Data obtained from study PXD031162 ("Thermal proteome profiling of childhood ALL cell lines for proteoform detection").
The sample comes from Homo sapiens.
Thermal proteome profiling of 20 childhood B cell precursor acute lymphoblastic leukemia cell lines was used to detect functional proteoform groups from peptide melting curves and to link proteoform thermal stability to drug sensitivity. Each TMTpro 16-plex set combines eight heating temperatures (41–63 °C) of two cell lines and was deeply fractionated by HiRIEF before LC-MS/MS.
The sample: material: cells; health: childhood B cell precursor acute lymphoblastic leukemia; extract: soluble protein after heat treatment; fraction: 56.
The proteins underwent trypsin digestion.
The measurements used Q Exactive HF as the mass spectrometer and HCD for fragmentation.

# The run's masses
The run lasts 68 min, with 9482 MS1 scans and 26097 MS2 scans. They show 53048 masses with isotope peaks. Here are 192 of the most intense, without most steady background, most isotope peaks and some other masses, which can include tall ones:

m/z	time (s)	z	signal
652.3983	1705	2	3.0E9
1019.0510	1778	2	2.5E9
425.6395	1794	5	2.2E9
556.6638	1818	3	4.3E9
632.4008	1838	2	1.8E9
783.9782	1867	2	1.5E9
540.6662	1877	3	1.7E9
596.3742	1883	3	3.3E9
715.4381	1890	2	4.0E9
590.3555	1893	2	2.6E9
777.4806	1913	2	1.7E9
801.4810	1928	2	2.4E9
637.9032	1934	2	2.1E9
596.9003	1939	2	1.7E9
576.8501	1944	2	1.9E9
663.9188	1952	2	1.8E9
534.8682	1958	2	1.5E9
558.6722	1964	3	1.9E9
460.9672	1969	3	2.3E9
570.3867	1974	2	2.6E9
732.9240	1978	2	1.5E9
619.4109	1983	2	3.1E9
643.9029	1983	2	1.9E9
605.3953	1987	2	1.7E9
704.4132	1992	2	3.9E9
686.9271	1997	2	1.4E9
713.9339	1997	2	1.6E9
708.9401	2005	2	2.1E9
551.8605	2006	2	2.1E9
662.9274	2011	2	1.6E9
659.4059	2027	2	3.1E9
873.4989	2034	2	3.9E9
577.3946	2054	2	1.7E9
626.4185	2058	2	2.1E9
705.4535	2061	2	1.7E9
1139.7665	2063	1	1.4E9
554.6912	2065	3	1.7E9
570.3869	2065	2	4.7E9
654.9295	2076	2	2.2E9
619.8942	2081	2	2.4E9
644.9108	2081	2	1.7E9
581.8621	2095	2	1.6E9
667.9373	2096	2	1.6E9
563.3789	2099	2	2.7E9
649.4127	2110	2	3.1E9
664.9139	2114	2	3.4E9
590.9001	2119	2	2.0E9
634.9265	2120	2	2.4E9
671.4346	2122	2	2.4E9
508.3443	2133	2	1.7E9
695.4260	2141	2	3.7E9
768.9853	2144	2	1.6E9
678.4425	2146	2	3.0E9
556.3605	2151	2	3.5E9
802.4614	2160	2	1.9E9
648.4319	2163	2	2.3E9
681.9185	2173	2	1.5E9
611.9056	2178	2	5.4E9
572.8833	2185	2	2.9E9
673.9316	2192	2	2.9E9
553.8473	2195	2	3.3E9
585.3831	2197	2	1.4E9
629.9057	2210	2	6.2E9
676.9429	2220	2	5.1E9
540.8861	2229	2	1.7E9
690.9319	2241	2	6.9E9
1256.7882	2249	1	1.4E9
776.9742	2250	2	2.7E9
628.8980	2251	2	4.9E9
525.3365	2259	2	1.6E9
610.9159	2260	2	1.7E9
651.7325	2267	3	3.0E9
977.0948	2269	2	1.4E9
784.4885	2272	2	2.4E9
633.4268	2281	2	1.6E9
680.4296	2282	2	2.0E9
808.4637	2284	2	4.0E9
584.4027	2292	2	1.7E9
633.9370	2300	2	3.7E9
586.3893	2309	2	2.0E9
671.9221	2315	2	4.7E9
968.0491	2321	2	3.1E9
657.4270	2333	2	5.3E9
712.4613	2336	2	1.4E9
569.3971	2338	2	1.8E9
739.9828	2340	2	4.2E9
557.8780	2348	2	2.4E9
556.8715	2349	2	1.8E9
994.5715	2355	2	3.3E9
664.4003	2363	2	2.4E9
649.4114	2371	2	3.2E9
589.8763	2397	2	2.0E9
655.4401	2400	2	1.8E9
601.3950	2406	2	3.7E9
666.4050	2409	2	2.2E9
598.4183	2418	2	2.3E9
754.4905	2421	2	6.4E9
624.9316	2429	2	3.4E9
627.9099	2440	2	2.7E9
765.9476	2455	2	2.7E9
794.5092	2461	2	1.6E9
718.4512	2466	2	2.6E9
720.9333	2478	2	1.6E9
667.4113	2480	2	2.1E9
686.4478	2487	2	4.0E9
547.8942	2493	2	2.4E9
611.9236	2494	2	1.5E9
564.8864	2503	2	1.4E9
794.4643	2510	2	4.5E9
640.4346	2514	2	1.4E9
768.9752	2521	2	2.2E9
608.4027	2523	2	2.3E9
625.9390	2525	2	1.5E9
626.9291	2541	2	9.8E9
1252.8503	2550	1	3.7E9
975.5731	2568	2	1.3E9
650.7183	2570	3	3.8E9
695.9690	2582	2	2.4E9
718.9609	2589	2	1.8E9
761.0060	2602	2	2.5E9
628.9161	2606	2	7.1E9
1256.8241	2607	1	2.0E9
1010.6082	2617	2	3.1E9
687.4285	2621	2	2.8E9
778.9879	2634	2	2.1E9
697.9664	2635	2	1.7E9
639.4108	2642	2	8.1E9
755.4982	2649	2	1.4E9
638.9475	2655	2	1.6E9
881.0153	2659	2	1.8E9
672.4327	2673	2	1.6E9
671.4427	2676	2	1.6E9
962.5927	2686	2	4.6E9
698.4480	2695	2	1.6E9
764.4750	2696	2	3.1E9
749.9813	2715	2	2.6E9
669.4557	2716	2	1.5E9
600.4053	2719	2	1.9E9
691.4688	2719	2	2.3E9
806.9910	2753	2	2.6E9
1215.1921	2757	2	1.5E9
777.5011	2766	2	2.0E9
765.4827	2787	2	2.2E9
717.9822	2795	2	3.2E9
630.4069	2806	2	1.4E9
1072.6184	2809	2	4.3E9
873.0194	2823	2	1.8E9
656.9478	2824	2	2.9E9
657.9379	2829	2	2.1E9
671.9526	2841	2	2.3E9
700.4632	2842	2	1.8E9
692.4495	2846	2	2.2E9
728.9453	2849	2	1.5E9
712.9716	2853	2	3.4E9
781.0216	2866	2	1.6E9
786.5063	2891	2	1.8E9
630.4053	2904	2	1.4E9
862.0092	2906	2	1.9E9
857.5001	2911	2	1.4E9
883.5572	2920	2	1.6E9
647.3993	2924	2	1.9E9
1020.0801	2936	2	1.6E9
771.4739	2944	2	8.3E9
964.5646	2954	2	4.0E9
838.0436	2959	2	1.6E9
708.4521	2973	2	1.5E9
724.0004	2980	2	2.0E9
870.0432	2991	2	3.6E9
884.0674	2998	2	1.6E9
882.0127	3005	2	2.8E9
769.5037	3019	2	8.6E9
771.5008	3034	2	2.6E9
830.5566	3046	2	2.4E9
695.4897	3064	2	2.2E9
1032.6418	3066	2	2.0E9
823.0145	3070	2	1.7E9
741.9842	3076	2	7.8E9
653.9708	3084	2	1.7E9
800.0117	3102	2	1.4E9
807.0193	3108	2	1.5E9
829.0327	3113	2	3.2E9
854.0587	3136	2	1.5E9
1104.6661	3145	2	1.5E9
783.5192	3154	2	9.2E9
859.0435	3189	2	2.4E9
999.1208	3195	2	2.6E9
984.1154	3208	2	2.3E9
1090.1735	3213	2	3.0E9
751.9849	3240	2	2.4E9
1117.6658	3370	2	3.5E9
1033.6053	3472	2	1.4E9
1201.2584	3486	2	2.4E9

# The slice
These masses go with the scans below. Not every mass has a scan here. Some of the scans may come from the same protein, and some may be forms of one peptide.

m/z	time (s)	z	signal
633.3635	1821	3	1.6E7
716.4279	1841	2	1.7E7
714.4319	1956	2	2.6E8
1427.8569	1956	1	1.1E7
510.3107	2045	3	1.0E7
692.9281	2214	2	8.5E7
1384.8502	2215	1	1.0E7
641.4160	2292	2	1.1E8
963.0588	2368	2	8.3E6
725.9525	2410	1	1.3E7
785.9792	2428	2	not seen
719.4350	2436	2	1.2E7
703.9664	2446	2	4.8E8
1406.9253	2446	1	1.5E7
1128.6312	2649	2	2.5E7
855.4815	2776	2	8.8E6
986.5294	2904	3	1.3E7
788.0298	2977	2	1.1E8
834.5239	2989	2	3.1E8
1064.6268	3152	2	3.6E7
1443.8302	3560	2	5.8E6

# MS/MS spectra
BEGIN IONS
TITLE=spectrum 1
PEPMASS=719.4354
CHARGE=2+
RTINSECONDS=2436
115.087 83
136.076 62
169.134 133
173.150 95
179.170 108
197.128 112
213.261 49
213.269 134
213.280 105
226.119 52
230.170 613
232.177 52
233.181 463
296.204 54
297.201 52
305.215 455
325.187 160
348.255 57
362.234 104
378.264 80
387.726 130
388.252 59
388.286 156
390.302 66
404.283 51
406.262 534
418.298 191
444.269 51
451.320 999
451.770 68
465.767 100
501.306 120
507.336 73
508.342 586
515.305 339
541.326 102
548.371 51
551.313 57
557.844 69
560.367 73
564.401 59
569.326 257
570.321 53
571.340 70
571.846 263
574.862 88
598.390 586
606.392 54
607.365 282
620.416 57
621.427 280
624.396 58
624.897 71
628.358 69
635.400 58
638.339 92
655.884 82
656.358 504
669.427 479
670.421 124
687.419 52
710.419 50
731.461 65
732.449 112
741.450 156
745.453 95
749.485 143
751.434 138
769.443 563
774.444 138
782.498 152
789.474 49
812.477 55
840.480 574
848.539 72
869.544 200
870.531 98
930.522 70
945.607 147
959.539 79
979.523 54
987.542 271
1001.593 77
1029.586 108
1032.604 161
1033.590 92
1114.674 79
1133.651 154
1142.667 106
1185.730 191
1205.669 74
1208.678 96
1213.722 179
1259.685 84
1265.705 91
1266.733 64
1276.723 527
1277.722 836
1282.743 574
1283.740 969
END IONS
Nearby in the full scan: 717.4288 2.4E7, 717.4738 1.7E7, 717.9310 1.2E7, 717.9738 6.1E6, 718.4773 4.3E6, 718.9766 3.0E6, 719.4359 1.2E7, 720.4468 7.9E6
Fragment ions: 451.320 (y1 +K[+304.2071]) | 598.390 (y2 +F) | 669.427 (y3 +A) | 869.544 (y5 +SL) | 1032.604 (y6 +Y) | 406.262 (b1 +[+304.2071]-T) | 569.326 (b2 +Y) | 656.358 (b3 +S) | 769.443 (b4 +L) | 840.480 (b5 +A) | 987.542 (b6 +F) | 551.313 (b2-H2O) | 751.434 (b4-H2O) | 378.264 (a1) | 541.326 (a2) | 628.358 (a3) | 741.450 (a4) | 136.076 (imm Y) | 305.215 (intact tag)
Peptide call: [+304.2071]-TYSLAFK[+304.2071]
Est. probability: 99%
Alternatives: none
From: 1-phosphatidylinositol 3-phosphate 5-kinase (PIKFYVE, Q9Y2I7)

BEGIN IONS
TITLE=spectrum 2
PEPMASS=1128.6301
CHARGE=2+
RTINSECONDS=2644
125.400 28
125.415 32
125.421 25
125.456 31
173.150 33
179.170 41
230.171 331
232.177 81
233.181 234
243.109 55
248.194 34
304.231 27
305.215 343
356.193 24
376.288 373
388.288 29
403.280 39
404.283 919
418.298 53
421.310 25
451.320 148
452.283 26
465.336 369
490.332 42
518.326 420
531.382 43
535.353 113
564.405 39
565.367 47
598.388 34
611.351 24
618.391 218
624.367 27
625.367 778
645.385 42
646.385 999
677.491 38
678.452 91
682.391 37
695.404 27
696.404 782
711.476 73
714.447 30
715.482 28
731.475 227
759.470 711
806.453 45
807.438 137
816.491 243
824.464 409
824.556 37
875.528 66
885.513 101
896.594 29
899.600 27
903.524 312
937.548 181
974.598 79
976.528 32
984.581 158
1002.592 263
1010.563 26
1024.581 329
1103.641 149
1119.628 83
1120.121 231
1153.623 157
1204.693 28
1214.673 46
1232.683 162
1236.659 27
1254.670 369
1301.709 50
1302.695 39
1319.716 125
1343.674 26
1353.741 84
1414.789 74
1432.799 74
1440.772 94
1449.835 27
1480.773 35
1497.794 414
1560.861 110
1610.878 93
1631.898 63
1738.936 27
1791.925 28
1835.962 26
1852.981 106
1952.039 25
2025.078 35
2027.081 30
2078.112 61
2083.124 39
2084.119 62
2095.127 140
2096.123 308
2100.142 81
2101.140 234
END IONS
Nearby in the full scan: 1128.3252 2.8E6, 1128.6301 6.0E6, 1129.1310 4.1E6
Fragment ions: 451.320 (y1 +K[+304.2071]) | 625.367 (y2 +C[+71.0371]) | 696.404 (y3 +A) | 824.464 (y4 +Q) | 937.548 (y5 +L) | 1024.581 (y6 +S) | 1153.623 (y7 +E) | 1254.670 (y8 +T) | 1353.741 (y9 +V) | 1440.772 (y10 +S) | 1497.794 (y11 +G) | 1610.878 (y12 +I) | 1738.936 (y13 +Q) | 1852.981 (y14 +N) | 404.283 (b1 +[+304.2071]-V) | 518.326 (b2 +N) | 646.385 (b3 +Q) | 759.470 (b4 +I) | 816.491 (b5 +G) | 903.524 (b6 +S) | 1002.592 (b7 +V) | 1103.641 (b8 +T) | 1232.683 (b9 +E) | 1319.716 (b10 +S) | 1432.799 (b11 +L) | 1560.861 (b12 +Q) | 1631.898 (b13 +A) | 806.453 (y4-H2O) | 807.438 (y4-NH3) | 1236.659 (y8-H2O) | 1480.773 (y11-NH3) | 1835.962 (y14-NH3) | 885.513 (b6-H2O) | 984.581 (b7-H2O) | 1214.673 (b9-H2O) | 1301.709 (b10-H2O) | 1302.695 (b10-NH3) | 1414.789 (b11-H2O) | 376.288 (a1) | 490.332 (a2) | 618.391 (a3) | 731.475 (a4) | 875.528 (a6) | 974.598 (a7) | 1204.693 (a9) | 1119.628 (prec-H2O^2) | 1120.121 (prec-NH3^2) | 243.109 (internal NQ) | 356.193 (internal NQI) | 305.215 (intact tag)
Peptide call: [+304.2071]-VNQIGSVTESLQAC[+71.0371]K[+304.2071]
Est. probability: 45%
Alternatives: [+304.2071]-VNQIGSVTESIQAC[+71.0371]K[+304.2071] [45%]
I/L variants: identical fragment masses.
From: Alpha-enolase (ENO1, P06733) (or a close relative)

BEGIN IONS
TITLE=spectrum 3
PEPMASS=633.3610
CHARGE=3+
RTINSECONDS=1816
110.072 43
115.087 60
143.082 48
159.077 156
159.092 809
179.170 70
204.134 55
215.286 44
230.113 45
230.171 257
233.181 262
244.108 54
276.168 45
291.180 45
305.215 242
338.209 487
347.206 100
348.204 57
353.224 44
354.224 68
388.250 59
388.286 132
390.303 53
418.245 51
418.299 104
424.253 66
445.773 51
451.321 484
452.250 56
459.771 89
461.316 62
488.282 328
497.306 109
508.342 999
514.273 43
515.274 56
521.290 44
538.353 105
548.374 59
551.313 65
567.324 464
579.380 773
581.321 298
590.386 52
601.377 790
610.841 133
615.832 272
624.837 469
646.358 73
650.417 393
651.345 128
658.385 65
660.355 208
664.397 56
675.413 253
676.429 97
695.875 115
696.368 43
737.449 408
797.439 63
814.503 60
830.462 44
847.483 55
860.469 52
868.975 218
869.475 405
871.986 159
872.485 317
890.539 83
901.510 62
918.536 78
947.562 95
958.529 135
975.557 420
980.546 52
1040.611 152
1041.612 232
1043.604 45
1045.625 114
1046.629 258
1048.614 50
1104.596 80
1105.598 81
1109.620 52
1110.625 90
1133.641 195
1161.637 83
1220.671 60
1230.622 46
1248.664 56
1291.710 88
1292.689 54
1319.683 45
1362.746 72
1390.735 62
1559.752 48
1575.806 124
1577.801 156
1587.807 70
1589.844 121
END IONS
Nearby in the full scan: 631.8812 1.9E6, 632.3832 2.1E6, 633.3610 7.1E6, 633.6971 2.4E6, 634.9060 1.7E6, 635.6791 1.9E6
Fragment ions: 451.321 (y1 +K[+304.2071]) | 508.342 (y2 +G) | 579.380 (y3 +A) | 650.417 (y4 +A) | 737.449 (y5 +S) | 980.546 (y7 +GW) | 461.316 (b1 +[+304.2071]-R) | 675.413 (b3 +VD) | 338.209 (b3^2) | 424.253 (b5^2 +AT) | 918.536 (b6 +A) | 459.771 (b6^2) | 975.557 (b7 +G) | 488.282 (b7^2) | 1161.637 (b8 +W) | 581.321 (b8^2) | 1248.664 (b9 +S) | 624.837 (b9^2) | 660.355 (b10^2 +A) | 1390.735 (b11 +A) | 695.875 (b11^2) | 658.385 (b3-NH3) | 901.510 (b6-NH3) | 958.529 (b7-NH3) | 615.832 (b9-H2O^2) | 651.345 (b10-H2O^2) | 890.539 (a6) | 947.562 (a7) | 1133.641 (a8) | 1220.671 (a9) | 1362.746 (a11) | 115.087 (internal AA-CO) | 143.082 (internal AA) | 159.077 (internal SA) | 230.113 (internal TAG) | 244.108 (internal GW) | 159.092 (imm W) | 305.215 (intact tag)
Peptide call: [+304.2071]-RVDATAGWSAAGK[+304.2071]
Est. probability: 90%
Alternatives: none
From: Cleavage and polyadenylation specificity factor subunit 1 (CPSF1, Q10570)

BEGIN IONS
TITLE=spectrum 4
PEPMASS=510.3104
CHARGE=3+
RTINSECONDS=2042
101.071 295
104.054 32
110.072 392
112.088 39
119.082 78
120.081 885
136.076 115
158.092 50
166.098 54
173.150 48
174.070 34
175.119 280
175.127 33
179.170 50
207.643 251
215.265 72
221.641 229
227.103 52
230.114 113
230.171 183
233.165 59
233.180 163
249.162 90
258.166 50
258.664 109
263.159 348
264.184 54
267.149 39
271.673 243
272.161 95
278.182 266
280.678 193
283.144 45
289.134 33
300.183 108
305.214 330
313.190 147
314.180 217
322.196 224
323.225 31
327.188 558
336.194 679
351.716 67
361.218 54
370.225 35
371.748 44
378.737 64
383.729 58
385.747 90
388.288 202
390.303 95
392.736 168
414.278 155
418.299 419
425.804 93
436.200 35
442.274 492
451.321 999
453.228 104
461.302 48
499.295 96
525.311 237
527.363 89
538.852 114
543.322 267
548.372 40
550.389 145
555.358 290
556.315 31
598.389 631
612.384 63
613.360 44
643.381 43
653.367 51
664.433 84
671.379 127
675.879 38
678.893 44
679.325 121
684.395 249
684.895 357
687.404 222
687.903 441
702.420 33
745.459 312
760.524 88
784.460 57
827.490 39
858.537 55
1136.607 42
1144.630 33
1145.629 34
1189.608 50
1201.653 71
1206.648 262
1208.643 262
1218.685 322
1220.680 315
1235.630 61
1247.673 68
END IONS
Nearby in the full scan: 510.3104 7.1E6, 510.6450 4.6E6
Fragment ions: 451.321 (y1 +K[+304.2071]) | 598.389 (y2 +F) | 745.459 (y3 +F) | 858.537 (y4 +L) | 442.274 (b1 +[+304.2071]-H) | 221.641 (b1^2) | 543.322 (b2 +T) | 272.161 (b2^2) | 671.379 (b3 +Q) | 336.194 (b3^2) | 784.460 (b4 +L) | 392.736 (b4^2) | 525.311 (b2-H2O) | 263.159 (b2-H2O^2) | 653.367 (b3-H2O) | 327.188 (b3-H2O^2) | 383.729 (b4-H2O^2) | 414.278 (a1) | 643.381 (a3) | 230.114 (internal TQ) | 101.071 (imm Q) | 110.072 (imm H) | 120.081 (imm F) | 305.214 (intact tag)
Peptide call: [+304.2071]-HTQLFFK[+304.2071]
Est. probability: 98%
Alternatives: none
From: Exosome complex exonuclease RRP44 (DIS3, Q9Y2L1)

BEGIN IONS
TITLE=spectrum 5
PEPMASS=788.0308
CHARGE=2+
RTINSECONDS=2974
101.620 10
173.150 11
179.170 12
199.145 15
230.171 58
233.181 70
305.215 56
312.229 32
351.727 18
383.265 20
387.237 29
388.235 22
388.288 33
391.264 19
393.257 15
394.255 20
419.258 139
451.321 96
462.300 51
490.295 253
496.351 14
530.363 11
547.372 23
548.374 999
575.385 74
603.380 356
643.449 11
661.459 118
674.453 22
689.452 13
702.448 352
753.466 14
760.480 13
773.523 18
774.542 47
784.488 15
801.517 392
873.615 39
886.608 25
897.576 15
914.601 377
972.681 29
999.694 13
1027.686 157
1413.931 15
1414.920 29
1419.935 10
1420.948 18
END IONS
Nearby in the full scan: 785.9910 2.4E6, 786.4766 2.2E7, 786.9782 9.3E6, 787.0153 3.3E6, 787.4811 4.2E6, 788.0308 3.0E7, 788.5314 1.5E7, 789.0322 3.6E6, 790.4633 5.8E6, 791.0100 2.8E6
Fragment ions: 451.321 (y1 +K[+304.2071]) | 548.374 (y2 +P) | 661.459 (y3 +I) | 774.542 (y4 +L) | 873.615 (y5 +V) | 972.681 (y6 +V) | 419.258 (b1 +[+304.2071]-N) | 490.295 (b2 +A) | 603.380 (b3 +I) | 702.448 (b4 +V) | 801.517 (b5 +V) | 914.601 (b6 +L) | 1027.686 (b7 +I) | 530.363 (y2-H2O) | 643.449 (y3-H2O) | 784.488 (b5-NH3) | 897.576 (b6-NH3) | 391.264 (a1) | 462.300 (a2) | 575.385 (a3) | 674.453 (a4) | 773.523 (a5) | 886.608 (a6) | 999.694 (a7) | 199.145 (internal VV) | 312.229 (internal IVV) | 383.265 (internal AIVV) | 305.215 (intact tag)
Peptide call: [+304.2071]-NAIVVLIPK[+304.2071]
Est. probability: 99%
Alternatives: none
From: Exosome complex exonuclease RRP44 (DIS3, Q9Y2L1)

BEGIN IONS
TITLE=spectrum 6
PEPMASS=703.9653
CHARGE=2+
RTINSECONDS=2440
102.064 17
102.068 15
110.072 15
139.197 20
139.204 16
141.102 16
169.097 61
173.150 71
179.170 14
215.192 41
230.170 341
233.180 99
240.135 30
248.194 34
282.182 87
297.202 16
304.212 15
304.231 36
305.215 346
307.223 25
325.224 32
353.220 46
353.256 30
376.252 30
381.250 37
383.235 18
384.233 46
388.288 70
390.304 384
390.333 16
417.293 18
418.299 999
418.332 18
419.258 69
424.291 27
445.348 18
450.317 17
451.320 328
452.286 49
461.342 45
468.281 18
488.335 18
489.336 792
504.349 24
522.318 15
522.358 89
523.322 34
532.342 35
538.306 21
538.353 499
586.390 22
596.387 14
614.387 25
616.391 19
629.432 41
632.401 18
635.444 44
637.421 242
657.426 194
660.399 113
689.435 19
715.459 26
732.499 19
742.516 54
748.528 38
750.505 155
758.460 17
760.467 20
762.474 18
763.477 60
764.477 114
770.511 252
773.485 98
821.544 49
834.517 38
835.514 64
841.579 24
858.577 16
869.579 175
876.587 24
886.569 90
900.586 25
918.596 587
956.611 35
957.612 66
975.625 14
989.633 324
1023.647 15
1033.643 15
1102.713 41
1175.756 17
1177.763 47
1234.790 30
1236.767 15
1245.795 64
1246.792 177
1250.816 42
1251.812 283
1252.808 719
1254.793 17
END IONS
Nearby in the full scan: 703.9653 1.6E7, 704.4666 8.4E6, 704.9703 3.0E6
Fragment ions: 451.320 (y1 +K[+304.2071]) | 538.353 (y2 +S) | 637.421 (y3 +V) | 750.505 (y4 +L) | 821.544 (y5 +A) | 918.596 (y6 +P) | 989.633 (y7 +A) | 418.299 (b1 +[+304.2071]-I) | 489.336 (b2 +A) | 586.390 (b3 +P) | 657.426 (b4 +A) | 770.511 (b5 +L) | 869.579 (b6 +V) | 956.611 (b7 +S) | 732.499 (y4-H2O) | 900.586 (y6-H2O) | 390.304 (a1) | 461.342 (a2) | 629.432 (a4) | 742.516 (a5) | 841.579 (a6) | 141.102 (internal AP-CO) | 169.097 (internal AP) | 240.135 (internal APA) | 282.182 (internal PAL) | 353.220 (internal APAL) | 381.250 (internal PALV) | 468.281 (internal PALVS) | 305.215 (intact tag)
Peptide call: [+304.2071]-IAPALVSK[+304.2071]
Est. probability: 99%
Alternatives: none
From: Alpha-enolase (ENO1, P06733)

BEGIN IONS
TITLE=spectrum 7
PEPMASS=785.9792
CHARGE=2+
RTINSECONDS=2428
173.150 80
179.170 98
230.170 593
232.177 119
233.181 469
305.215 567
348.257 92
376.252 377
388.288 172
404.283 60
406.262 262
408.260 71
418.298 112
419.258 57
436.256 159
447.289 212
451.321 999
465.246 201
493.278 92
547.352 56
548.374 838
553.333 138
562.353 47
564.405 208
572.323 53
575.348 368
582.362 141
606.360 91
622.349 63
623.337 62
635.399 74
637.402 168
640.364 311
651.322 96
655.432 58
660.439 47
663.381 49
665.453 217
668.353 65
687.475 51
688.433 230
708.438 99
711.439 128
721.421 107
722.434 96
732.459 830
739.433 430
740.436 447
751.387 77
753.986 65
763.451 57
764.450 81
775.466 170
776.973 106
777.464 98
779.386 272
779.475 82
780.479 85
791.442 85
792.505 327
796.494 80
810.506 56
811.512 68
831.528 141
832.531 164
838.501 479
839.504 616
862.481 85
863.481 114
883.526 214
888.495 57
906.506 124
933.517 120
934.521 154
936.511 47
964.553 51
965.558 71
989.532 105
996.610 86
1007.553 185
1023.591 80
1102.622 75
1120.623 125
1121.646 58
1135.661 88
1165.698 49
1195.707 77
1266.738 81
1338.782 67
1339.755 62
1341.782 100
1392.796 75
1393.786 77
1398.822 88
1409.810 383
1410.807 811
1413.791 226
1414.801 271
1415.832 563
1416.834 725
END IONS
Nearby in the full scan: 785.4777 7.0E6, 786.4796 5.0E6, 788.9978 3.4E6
Fragment ions: 451.321 (y1 +K[+304.2071]) | 564.405 (y2 +L) | 665.453 (y3 +T) | 796.494 (y4 +M) | 883.526 (y5 +S) | 996.610 (y6 +L) | 1195.707 (y8 +AQ) | 376.252 (b1 +[+304.2071]-A) | 447.289 (b2 +A) | 575.348 (b3 +Q) | 688.433 (b4 +L) | 775.466 (b5 +S) | 906.506 (b6 +M) | 1007.553 (b7 +T) | 888.495 (b6-H2O) | 1102.622 (b8-H2O) | 348.257 (a1) | 547.352 (a3) | 660.439 (a4) | 776.973 (prec-H2O^2) | 777.464 (prec-NH3^2) | 305.215 (intact tag)
Peptide call: [+304.2071]-AAQLSMTLK[+304.2071]
Est. probability: 99%
Alternatives: none
From: E3 ubiquitin-protein transferase MAEA (MAEA, Q7L5Y9)

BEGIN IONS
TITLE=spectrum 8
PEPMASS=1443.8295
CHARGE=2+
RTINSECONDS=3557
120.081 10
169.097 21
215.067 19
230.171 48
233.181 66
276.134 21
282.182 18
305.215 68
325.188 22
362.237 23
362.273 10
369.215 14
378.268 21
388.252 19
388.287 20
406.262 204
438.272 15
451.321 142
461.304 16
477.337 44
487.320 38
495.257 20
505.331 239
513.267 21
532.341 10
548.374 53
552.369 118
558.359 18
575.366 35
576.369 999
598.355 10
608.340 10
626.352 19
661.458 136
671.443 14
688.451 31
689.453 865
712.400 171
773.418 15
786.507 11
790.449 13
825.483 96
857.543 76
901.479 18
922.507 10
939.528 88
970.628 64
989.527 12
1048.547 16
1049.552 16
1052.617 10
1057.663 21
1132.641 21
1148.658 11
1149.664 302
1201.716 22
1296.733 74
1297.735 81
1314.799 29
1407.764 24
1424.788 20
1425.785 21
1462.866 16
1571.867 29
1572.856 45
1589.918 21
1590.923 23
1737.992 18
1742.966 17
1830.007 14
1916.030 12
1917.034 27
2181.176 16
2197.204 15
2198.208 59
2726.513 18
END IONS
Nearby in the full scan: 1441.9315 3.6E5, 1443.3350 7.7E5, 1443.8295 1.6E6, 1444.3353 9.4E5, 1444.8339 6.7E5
Fragment ions: 451.321 (y1 +K[+304.2071]) | 552.369 (y2 +T) | 712.400 (y3 +C[+57.0215]) | 825.483 (y4 +L) | 939.528 (y5 +N) | 1052.617 (y6 +L) | 1149.664 (y7 +P) | 1296.733 (y8 +F) | 1424.788 (y9 +Q) | 1571.867 (y10 +F) | 1916.030 (y14) | 2197.204 (y17 +PAL) | 406.262 (b1 +[+304.2071]-T) | 505.331 (b2 +V) | 576.369 (b3 +A) | 689.453 (b4 +I) | 786.507 (b5 +P) | 857.543 (b6 +A) | 970.628 (b7 +L) | 1057.663 (b8 +S) | 1201.716 (b10 +SG) | 1314.799 (b11 +I) | 1589.918 (b13 +FQ) | 922.507 (y5-NH3) | 1132.641 (y7-NH3) | 1407.764 (y9-NH3) | 487.320 (b2-H2O) | 558.359 (b3-H2O) | 671.443 (b4-H2O) | 378.268 (a1) | 477.337 (a2) | 548.374 (a3) | 661.458 (a4) | 169.097 (internal PA) | 276.134 (internal FQ) | 282.182 (internal AIP) | 325.188 (internal PLN) | 369.215 (internal PALS) | 438.272 (internal PLNL) | 513.267 (internal PALSSG) | 120.081 (imm F) | 305.215 (intact tag) | 1297.735 (y8+i) | 1425.785 (y9+i) | 1590.923 (b13+i) | 1917.034 (y14+i) | 2198.208 (y17+i)
Peptide call: [+304.2071]-TVAIPALSSGIFQFPLNLC[+57.0215]TK[+304.2071] selected as M+1
Est. probability: 80%
Alternatives: [+304.2071]-TVAIPALSSGIFQ[+0.9840]FPLNLC[+57.0215]TK[+304.2071] [10%]
The 1 Da shift has two readings: isotope or deamidation.
From: Protein mono-ADP-ribosyltransferase PARP9 (PARP9, Q8IXQ6)

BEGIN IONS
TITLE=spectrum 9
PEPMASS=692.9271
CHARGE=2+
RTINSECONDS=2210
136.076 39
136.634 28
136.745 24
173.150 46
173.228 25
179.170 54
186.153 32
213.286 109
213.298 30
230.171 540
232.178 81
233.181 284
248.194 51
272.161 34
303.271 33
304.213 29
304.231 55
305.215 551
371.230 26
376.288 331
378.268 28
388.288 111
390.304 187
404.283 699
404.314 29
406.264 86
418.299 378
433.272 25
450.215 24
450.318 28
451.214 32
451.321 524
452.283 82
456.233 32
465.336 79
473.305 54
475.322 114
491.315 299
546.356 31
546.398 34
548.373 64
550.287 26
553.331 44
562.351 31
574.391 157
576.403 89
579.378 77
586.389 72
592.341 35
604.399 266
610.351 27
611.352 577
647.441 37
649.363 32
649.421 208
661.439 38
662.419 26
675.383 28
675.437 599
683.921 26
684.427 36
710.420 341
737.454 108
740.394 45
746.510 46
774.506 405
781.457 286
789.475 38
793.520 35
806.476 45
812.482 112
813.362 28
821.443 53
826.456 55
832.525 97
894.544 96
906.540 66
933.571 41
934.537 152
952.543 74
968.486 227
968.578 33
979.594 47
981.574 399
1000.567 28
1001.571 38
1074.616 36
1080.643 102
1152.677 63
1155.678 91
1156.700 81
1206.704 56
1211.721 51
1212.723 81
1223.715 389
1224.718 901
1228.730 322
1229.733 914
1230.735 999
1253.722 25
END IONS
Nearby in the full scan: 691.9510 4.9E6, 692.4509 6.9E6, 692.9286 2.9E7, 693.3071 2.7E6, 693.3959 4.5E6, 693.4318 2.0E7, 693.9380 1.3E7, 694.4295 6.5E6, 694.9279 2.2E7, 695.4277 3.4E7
Fragment ions: 451.321 (y1 +K[+304.2071]) | 611.352 (y2 +C[+57.0215]) | 710.420 (y3 +V) | 781.457 (y4 +A) | 894.544 (y5 +L) | 981.574 (y6 +S) | 404.283 (b1 +[+304.2071]-V) | 491.315 (b2 +S) | 604.399 (b3 +L) | 675.437 (b4 +A) | 774.506 (b5 +V) | 934.537 (b6 +C[+57.0215]) | 473.305 (b2-H2O) | 586.389 (b3-H2O) | 376.288 (a1) | 576.403 (a3) | 647.441 (a4) | 746.510 (a5) | 906.540 (a6) | 683.921 (prec-H2O^2) | 272.161 (internal SLA) | 371.230 (internal SLAV) | 305.215 (intact tag) | 684.427 (prec-H2O^2+i)
Peptide call: [+304.2071]-VSLAVC[+57.0215]K[+304.2071]
Est. probability: 99%
Alternatives: none
From: Alpha-enolase (ENO1, P06733) (or a close relative)

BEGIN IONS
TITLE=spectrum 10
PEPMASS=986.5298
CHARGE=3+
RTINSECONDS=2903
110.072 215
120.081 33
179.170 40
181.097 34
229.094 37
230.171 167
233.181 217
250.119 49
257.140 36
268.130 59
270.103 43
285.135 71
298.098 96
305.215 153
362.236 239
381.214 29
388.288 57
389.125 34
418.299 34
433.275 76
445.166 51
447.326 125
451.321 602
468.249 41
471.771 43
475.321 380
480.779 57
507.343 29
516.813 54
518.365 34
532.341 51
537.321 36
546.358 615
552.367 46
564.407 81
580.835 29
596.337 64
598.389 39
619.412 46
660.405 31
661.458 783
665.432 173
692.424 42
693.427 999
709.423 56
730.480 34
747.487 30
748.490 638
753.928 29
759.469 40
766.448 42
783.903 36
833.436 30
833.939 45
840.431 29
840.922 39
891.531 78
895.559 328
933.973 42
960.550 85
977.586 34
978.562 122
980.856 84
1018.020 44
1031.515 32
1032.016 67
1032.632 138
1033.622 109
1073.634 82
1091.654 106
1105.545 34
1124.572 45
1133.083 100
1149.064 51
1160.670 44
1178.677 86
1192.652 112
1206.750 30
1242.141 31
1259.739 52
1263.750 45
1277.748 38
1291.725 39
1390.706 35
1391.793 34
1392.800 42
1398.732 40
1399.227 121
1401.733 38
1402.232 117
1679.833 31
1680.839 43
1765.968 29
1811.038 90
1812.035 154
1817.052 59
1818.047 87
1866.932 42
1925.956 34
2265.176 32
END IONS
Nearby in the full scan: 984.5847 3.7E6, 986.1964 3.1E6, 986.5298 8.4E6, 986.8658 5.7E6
Fragment ions: 451.321 (y1 +K[+304.2071]) | 564.407 (y2 +L) | 661.458 (y3 +P) | 748.490 (y4 +S) | 895.559 (y5 +F) | 1032.632 (y6 +H) | 516.813 (y6^2) | 1192.652 (y7 +C[+57.0215]) | 1291.725 (y8 +V) | 783.903 (y10^2 +N[+0.9840]C[+57.0215]) | 1680.839 (y11 +N) | 840.922 (y11^2) | 1866.932 (y13 +SV) | 933.973 (y13^2) | 2265.176 (y17) | 1133.083 (y17^2) | 1242.141 (y19^2 +AF) | 362.236 (b1 +[+304.2071]-G) | 475.321 (b2 +I) | 546.358 (b3 +A) | 693.427 (b4 +F) | 891.531 (b6 +PT) | 978.562 (b7 +S) | 1091.654 (b8 +I) | 1178.677 (b9 +S) | 1277.748 (b10 +V) | 1391.793 (b11 +N) | 1925.956 (b15) | 1032.016 (b16^2 +H) | 1105.545 (b17^2 +F) | 1149.064 (b18^2 +S) | 730.480 (y4-H2O) | 1124.572 (y17-NH3^2) | 960.550 (b7-H2O) | 1073.634 (b8-H2O) | 1160.670 (b9-H2O) | 1259.739 (b10-H2O) | 447.326 (a2) | 518.365 (a3) | 665.432 (a4) | 980.856 (prec-NH3^3) | 257.140 (internal HF-CO) | 270.103 (internal C[+57.0215]H-CO) | 285.135 (internal HF) | 298.098 (internal C[+57.0215]H) | 445.166 (internal C[+57.0215]HF) | 110.072 (imm H) | 120.081 (imm F) | 305.215 (intact tag) | 1392.800 (b11+i)
Peptide call: [+304.2071]-GIAFPTSISVNN[+0.9840]C[+57.0215]VC[+57.0215]HFSPLK[+304.2071]
Est. probability: 80%
Alternatives: [+304.2071]-GIAFPTSISVN[+0.9840]NC[+57.0215]VC[+57.0215]HFSPLK[+304.2071] [5%]; [+304.2071]-GIAFPTSISVNNC[+57.0215]VC[+57.0215]HFSPLK[+304.2071] selected as M+1 [5%]
From: Proliferation-associated protein 2G4 (PA2G4, Q9UQ80)

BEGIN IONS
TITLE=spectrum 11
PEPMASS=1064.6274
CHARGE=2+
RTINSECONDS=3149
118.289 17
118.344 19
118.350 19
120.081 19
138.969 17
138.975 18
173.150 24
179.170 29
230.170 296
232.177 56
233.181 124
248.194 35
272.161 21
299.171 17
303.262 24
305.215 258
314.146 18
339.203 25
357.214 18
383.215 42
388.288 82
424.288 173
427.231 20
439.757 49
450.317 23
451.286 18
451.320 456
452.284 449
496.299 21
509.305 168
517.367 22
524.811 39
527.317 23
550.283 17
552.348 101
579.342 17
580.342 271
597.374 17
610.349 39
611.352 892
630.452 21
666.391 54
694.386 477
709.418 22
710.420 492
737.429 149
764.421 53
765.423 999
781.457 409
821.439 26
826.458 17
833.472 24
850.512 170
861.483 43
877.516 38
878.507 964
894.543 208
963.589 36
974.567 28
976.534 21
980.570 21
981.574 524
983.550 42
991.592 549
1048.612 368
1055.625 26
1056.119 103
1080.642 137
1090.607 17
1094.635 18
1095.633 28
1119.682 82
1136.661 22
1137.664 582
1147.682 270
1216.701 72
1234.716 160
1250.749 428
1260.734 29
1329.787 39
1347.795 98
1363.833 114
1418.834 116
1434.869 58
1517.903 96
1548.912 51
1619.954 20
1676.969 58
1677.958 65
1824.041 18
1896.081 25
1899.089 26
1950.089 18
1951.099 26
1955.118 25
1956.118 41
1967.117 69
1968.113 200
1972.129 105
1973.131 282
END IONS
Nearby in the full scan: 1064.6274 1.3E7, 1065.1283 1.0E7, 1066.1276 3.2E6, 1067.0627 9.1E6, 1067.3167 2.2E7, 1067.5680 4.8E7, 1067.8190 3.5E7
Against scan 9, this peptide measures about 743.40 Da heavier. Recurring here: scan 9's y1, y2, y3, y4, y5 and y6. Moved by the same mass: that scan's b1 to 1147.682 (b9 here), b2 to 1234.716 (b10 here), b3 to 1347.795 (b11 here), b4 to 1418.834 (b12 here), b5 to 1517.903 (b13 here).
Fragment ions: 451.320 (y1 +K[+304.2071]) | 611.352 (y2 +C[+57.0215]) | 710.420 (y3 +V) | 781.457 (y4 +A) | 894.543 (y5 +L) | 981.574 (y6 +S) | 1080.642 (y7 +V) | 1137.664 (y8 +G) | 1250.749 (y9 +L) | 1363.833 (y10 +I) | 1434.869 (y11 +A) | 1548.912 (y12 +N) | 1619.954 (y13 +A) | 1676.969 (y14 +G) | 452.284 (b1 +[+304.2071]-F) | 509.305 (b2 +G) | 580.342 (b3 +A) | 694.386 (b4 +N) | 765.423 (b5 +A) | 878.507 (b6 +I) | 991.592 (b7 +L) | 1048.612 (b8 +G) | 1147.682 (b9 +V) | 1234.716 (b10 +S) | 1347.795 (b11 +L) | 1418.834 (b12 +A) | 1517.903 (b13 +V) | 877.516 (y5-NH3) | 709.418 (y11-NH3^2) | 861.483 (b6-NH3) | 974.567 (b7-NH3) | 1216.701 (b10-H2O) | 1329.787 (b11-H2O) | 424.288 (a1) | 552.348 (a3) | 666.391 (a4) | 737.429 (a5) | 850.512 (a6) | 1119.682 (a9) | 1055.625 (prec-H2O^2) | 1056.119 (prec-NH3^2) | 272.161 (internal SLA) | 299.171 (internal NAI) | 314.146 (internal GANA) | 357.214 (internal LGVS) | 120.081 (imm F) | 305.215 (intact tag) | 1677.958 (y14+i)
Peptide call: [+304.2071]-FGANAILGVSLAVC[+57.0215]K[+304.2071]
Est. probability: 99%
Alternatives: none
From: Alpha-enolase (ENO1, P06733) (or a close relative)

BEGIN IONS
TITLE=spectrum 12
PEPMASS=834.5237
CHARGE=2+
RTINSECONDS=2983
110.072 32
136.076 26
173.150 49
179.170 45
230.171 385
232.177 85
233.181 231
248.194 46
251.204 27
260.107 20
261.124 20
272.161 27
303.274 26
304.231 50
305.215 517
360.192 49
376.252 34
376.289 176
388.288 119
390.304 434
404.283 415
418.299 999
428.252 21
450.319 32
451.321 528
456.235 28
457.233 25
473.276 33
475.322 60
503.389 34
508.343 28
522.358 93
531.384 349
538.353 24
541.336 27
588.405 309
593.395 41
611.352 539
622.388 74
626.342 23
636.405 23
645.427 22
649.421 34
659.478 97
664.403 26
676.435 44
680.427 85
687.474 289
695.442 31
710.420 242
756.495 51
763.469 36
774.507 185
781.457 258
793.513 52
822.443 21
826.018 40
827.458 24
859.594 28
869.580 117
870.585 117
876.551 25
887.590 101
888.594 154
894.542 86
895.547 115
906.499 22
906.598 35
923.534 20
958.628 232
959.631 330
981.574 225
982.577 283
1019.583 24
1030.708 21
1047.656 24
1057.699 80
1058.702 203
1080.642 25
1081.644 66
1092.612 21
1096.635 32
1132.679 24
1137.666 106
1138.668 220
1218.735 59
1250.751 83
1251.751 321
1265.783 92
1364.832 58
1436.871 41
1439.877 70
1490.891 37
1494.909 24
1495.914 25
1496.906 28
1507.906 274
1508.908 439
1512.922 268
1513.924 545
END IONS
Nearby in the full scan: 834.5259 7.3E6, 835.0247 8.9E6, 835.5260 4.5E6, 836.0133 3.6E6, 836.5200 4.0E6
Compared with scan 9, this peptide measures about 283.19 Da heavier. Shared peaks include that scan's y1, y2, y3, y4, y5 and y6. Shifted by that mass: scan 9's b1 to 687.474 (b4 here), b2 to 774.507 (b5 here), b3 to 887.590 (b6 here), b4 to 958.628 (b7 here), b5 to 1057.699 (b8 here).
Fragment ions: 451.321 (y1 +K[+304.2071]) | 611.352 (y2 +C[+57.0215]) | 710.420 (y3 +V) | 781.457 (y4 +A) | 894.542 (y5 +L) | 981.574 (y6 +S) | 1080.642 (y7 +V) | 1137.666 (y8 +G) | 1250.751 (y9 +L) | 418.299 (b1 +[+304.2071]-I) | 531.384 (b2 +L) | 588.405 (b3 +G) | 687.474 (b4 +V) | 774.507 (b5 +S) | 887.590 (b6 +L) | 958.628 (b7 +A) | 1057.699 (b8 +V) | 756.495 (b5-H2O) | 869.580 (b6-H2O) | 390.304 (a1) | 503.389 (a2) | 659.478 (a4) | 859.594 (a6) | 826.018 (prec-NH3^2) | 260.107 (internal VC[+57.0215]) | 272.161 (internal SLA) | 305.215 (intact tag) | 870.585 (b6-H2O+i)
Peptide call: [+304.2071]-ILGVSLAVC[+57.0215]K[+304.2071]
Est. probability: 99%
Alternatives: none
From: Alpha-enolase (ENO1, P06733) (or a close relative)

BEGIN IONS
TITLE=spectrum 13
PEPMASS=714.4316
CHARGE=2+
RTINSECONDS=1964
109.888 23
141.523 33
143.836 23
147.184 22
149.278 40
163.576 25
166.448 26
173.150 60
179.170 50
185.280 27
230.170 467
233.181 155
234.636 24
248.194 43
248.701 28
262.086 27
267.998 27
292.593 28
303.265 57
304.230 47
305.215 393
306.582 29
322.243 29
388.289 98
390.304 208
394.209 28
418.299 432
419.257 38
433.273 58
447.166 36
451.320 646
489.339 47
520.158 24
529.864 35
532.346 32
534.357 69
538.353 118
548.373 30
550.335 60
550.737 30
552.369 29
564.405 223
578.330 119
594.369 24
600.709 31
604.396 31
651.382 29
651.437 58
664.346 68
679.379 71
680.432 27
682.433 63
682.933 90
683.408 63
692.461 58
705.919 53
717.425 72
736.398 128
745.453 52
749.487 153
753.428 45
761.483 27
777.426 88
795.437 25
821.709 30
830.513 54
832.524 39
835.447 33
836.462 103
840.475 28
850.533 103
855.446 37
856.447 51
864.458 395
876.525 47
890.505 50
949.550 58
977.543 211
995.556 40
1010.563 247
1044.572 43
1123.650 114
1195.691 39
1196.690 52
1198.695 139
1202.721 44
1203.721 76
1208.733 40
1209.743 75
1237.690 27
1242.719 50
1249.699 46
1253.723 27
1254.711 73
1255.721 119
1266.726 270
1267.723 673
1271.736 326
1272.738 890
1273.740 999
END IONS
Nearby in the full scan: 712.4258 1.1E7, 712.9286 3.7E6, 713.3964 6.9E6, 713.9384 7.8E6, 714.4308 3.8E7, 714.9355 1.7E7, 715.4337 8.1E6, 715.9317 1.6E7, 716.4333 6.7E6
Fragment ions: 451.320 (y1 +K[+304.2071]) | 564.405 (y2 +I) | 692.461 (y3 +Q) | 749.487 (y4 +G) | 850.533 (y5 +T) | 1010.563 (y6 +C[+57.0215]) | 418.299 (b1 +[+304.2071]-L) | 578.330 (b2 +C[+57.0215]) | 679.379 (b3 +T) | 736.398 (b4 +G) | 864.458 (b5 +Q) | 977.543 (b6 +I) | 832.524 (y5-H2O) | 390.304 (a1) | 550.335 (a2) | 651.382 (a3) | 836.462 (a5) | 949.550 (a6) | 705.919 (prec-NH3^2) | 447.166 (internal C[+57.0215]TGQ) | 305.215 (intact tag)
Peptide call: [+304.2071]-LC[+57.0215]TGQIK[+304.2071]
Est. probability: 99%
Alternatives: none
From: Alpha-enolase (ENO1, P06733) (or a close relative)

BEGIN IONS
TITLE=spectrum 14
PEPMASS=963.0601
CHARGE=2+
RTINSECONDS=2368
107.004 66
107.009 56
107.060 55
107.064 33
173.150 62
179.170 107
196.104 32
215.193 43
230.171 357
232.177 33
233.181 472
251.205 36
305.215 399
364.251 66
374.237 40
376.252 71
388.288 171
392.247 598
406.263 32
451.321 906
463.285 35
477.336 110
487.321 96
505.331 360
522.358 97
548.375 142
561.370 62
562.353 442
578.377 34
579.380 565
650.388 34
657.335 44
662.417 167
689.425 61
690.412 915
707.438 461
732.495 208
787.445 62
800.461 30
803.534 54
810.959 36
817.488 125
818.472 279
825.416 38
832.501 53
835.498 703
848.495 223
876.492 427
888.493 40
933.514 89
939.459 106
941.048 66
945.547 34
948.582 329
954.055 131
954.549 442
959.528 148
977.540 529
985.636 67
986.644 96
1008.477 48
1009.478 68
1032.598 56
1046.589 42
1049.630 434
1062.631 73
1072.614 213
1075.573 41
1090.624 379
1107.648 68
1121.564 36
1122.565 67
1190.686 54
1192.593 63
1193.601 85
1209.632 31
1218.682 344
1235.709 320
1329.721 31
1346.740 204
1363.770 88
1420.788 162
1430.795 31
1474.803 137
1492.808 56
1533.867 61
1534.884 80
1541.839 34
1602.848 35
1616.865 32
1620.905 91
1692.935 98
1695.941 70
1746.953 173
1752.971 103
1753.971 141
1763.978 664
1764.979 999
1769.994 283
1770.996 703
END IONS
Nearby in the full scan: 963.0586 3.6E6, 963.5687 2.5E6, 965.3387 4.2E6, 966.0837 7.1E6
Fragment ions: 451.321 (y1 +K[+304.2071]) | 579.380 (y2 +Q) | 707.438 (y3 +Q) | 835.498 (y4 +Q) | 948.582 (y5 +I) | 1049.630 (y6 +T) | 1235.709 (y7 +W) | 1363.770 (y8 +Q) | 1420.788 (y9 +G) | 1533.867 (y10 +L) | 392.247 (b1 +[+304.2071]-S) | 505.331 (b2 +L) | 562.353 (b3 +G) | 690.412 (b4 +Q) | 876.492 (b5 +W) | 977.540 (b6 +T) | 1090.624 (b7 +I) | 1218.682 (b8 +Q) | 1346.740 (b9 +Q) | 1474.803 (b10 +Q) | 561.370 (y2-H2O) | 689.425 (y3-H2O) | 817.488 (y4-H2O) | 818.472 (y4-NH3) | 1032.598 (y6-NH3) | 487.321 (b2-H2O) | 959.528 (b6-H2O) | 1072.614 (b7-H2O) | 1329.721 (b9-NH3) | 364.251 (a1) | 477.336 (a2) | 662.417 (a4) | 848.495 (a5) | 1062.631 (a7) | 1190.686 (a8) | 954.055 (prec-H2O^2) | 954.549 (prec-NH3^2) | 305.215 (intact tag)
Peptide call: [+304.2071]-SLGQWTIQQQK[+304.2071]
Est. probability: 99%
Alternatives: none
From: Protein mono-ADP-ribosyltransferase PARP9 (PARP9, Q8IXQ6)

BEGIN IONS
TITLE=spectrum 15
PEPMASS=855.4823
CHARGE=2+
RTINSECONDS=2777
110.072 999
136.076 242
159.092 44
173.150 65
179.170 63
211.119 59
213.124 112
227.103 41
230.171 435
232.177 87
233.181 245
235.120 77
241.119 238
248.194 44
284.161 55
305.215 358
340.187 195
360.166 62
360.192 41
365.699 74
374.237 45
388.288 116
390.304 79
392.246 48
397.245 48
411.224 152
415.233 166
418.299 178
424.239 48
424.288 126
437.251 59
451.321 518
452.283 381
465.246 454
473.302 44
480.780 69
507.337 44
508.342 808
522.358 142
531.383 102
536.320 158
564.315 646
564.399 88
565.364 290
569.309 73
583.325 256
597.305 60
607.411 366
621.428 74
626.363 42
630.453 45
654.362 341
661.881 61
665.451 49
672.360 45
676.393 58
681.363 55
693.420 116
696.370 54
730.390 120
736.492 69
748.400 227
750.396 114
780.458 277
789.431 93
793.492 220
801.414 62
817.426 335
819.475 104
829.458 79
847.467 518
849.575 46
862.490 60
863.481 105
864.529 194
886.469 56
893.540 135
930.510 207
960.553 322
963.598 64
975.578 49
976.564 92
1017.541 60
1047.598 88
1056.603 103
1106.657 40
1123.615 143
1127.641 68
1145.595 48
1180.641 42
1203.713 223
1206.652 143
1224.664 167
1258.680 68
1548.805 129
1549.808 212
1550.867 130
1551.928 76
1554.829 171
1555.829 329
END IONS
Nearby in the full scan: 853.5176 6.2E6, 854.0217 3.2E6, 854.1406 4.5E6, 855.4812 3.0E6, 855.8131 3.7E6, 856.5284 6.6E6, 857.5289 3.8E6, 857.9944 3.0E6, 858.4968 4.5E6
Fragment ions: 451.321 (y1 +K[+304.2071]) | 508.342 (y2 +G) | 565.364 (y3 +G) | 693.420 (y4 +Q) | 780.458 (y5 +S) | 893.540 (y6 +L) | 1056.603 (y7 +Y) | 1127.641 (y8 +A) | 1258.680 (y9 +M) | 452.283 (b1 +[+304.2071]-F) | 583.325 (b2 +M) | 654.362 (b3 +A) | 817.426 (b4 +Y) | 930.510 (b5 +L) | 1017.541 (b6 +S) | 1145.595 (b7 +Q) | 676.393 (y4-NH3) | 424.288 (a1) | 626.363 (a3) | 789.431 (a4) | 136.076 (imm Y) | 305.215 (intact tag)
Peptide call: [+304.2071]-FMAYLSQGGK[+304.2071]
Est. probability: 99%
Alternatives: none
From: Biotin--protein ligase (HLCS, P50747)

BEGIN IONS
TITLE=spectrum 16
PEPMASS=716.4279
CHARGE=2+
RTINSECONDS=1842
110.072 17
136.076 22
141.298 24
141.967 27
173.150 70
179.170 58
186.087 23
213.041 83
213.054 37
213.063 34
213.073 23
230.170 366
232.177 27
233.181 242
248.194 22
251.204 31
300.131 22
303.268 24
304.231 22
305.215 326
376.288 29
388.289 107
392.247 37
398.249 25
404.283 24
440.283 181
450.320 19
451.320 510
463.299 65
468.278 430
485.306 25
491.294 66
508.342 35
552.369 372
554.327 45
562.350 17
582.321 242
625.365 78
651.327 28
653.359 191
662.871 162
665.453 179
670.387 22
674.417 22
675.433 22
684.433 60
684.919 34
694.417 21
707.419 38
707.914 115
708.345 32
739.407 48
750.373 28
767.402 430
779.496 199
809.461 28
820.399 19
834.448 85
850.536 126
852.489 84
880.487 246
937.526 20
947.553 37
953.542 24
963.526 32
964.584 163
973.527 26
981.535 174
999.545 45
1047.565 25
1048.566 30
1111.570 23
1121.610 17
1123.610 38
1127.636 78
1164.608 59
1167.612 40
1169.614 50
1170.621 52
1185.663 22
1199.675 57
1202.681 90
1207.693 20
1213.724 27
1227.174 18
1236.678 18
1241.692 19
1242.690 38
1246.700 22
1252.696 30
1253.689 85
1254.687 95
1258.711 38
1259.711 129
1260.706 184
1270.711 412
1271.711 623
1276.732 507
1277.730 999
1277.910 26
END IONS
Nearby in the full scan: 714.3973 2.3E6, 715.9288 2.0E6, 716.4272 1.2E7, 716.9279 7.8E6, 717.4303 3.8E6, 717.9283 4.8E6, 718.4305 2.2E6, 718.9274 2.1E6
Fragment ions: 451.320 (y1 +K[+304.2071]) | 552.369 (y2 +T) | 665.453 (y3 +L) | 779.496 (y4 +N) | 850.536 (y5 +A) | 964.584 (y6 +N) | 468.278 (b1 +[+304.2071]-Y) | 582.321 (b2 +N) | 653.359 (b3 +A) | 767.402 (b4 +N) | 880.487 (b5 +L) | 981.535 (b6 +T) | 947.553 (y6-NH3) | 750.373 (b4-NH3) | 963.526 (b6-H2O) | 440.283 (a1) | 554.327 (a2) | 625.365 (a3) | 739.407 (a4) | 852.489 (a5) | 953.542 (a6) | 707.419 (prec-H2O^2) | 707.914 (prec-NH3^2) | 300.131 (internal NAN) | 136.076 (imm Y) | 305.215 (intact tag)
Peptide call: [+304.2071]-YNANLTK[+304.2071]
Est. probability: 99%
Alternatives: none
From: Inhibitor of nuclear factor kappa-B kinase subunit alpha (CHUK, O15111)

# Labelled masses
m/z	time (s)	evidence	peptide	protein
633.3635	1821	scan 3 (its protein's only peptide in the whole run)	[+304.2071]-RVDATAGWSAAGK[+304.2071]	CPSF1 (rests on one peptide)
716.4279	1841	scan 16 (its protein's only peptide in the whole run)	[+304.2071]-YNANLTK[+304.2071]	CHUK (rests on one peptide)
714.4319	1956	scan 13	[+304.2071]-LC[+57.0215]TGQIK[+304.2071]	ENO1 (or a close relative)
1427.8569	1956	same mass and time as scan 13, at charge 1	[+304.2071]-LC[+57.0215]TGQIK[+304.2071]	ENO1 (or a close relative)
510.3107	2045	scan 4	[+304.2071]-HTQLFFK[+304.2071]	DIS3
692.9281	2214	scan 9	[+304.2071]-VSLAVC[+57.0215]K[+304.2071]	ENO1 (or a close relative)
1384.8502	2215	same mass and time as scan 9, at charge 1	[+304.2071]-VSLAVC[+57.0215]K[+304.2071]	ENO1 (or a close relative)
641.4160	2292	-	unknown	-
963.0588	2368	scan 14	[+304.2071]-SLGQWTIQQQK[+304.2071]	PARP9
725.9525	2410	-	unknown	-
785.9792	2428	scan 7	[+304.2071]-AAQLSMTLK[+304.2071]	MAEA
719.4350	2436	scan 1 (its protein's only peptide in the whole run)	[+304.2071]-TYSLAFK[+304.2071]	PIKFYVE (rests on one peptide)
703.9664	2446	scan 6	[+304.2071]-IAPALVSK[+304.2071]	ENO1
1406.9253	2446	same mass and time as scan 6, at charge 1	[+304.2071]-IAPALVSK[+304.2071]	ENO1
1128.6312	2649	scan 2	[+304.2071]-VNQIGSVTESLQAC[+71.0371]K[+304.2071] (I or L uncertain)	ENO1 (or a close relative)
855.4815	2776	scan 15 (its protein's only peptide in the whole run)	[+304.2071]-FMAYLSQGGK[+304.2071]	HLCS (rests on one peptide)
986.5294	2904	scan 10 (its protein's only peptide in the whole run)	[+304.2071]-GIAFPTSISVNN[+0.9840]C[+57.0215]VC[+57.0215]HFSPLK[+304.2071] (modification uncertain)	PA2G4 (rests on one peptide)
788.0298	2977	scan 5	[+304.2071]-NAIVVLIPK[+304.2071]	DIS3
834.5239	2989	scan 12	[+304.2071]-ILGVSLAVC[+57.0215]K[+304.2071]	ENO1 (or a close relative)
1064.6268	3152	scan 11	[+304.2071]-FGANAILGVSLAVC[+57.0215]K[+304.2071]	ENO1 (or a close relative)
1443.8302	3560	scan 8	[+304.2071]-TVAIPALSSGIFQFPLNLC[+57.0215]TK[+304.2071] selected as M+1 (uncertain)	PARP9

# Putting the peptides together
- Scans 2, 6, 9, 11, 12 and 13: 6 peptides of Alpha-enolase (ENO1, P06733). These scans cover residues 73-80, 106-120, 344-358 and 388-394 of its 434 residues. 5 of the peptides could also come from a close relative.
- Scans 4 and 5: 2 peptides of Exosome complex exonuclease RRP44 (DIS3, Q9Y2L1). These scans cover residues 835-841 and 858-866 of its 958 residues.
- Scans 8 and 14: 2 peptides of Protein mono-ADP-ribosyltransferase PARP9 (PARP9, Q8IXQ6). These scans cover residues 233-253 and 622-632 of its 854 residues.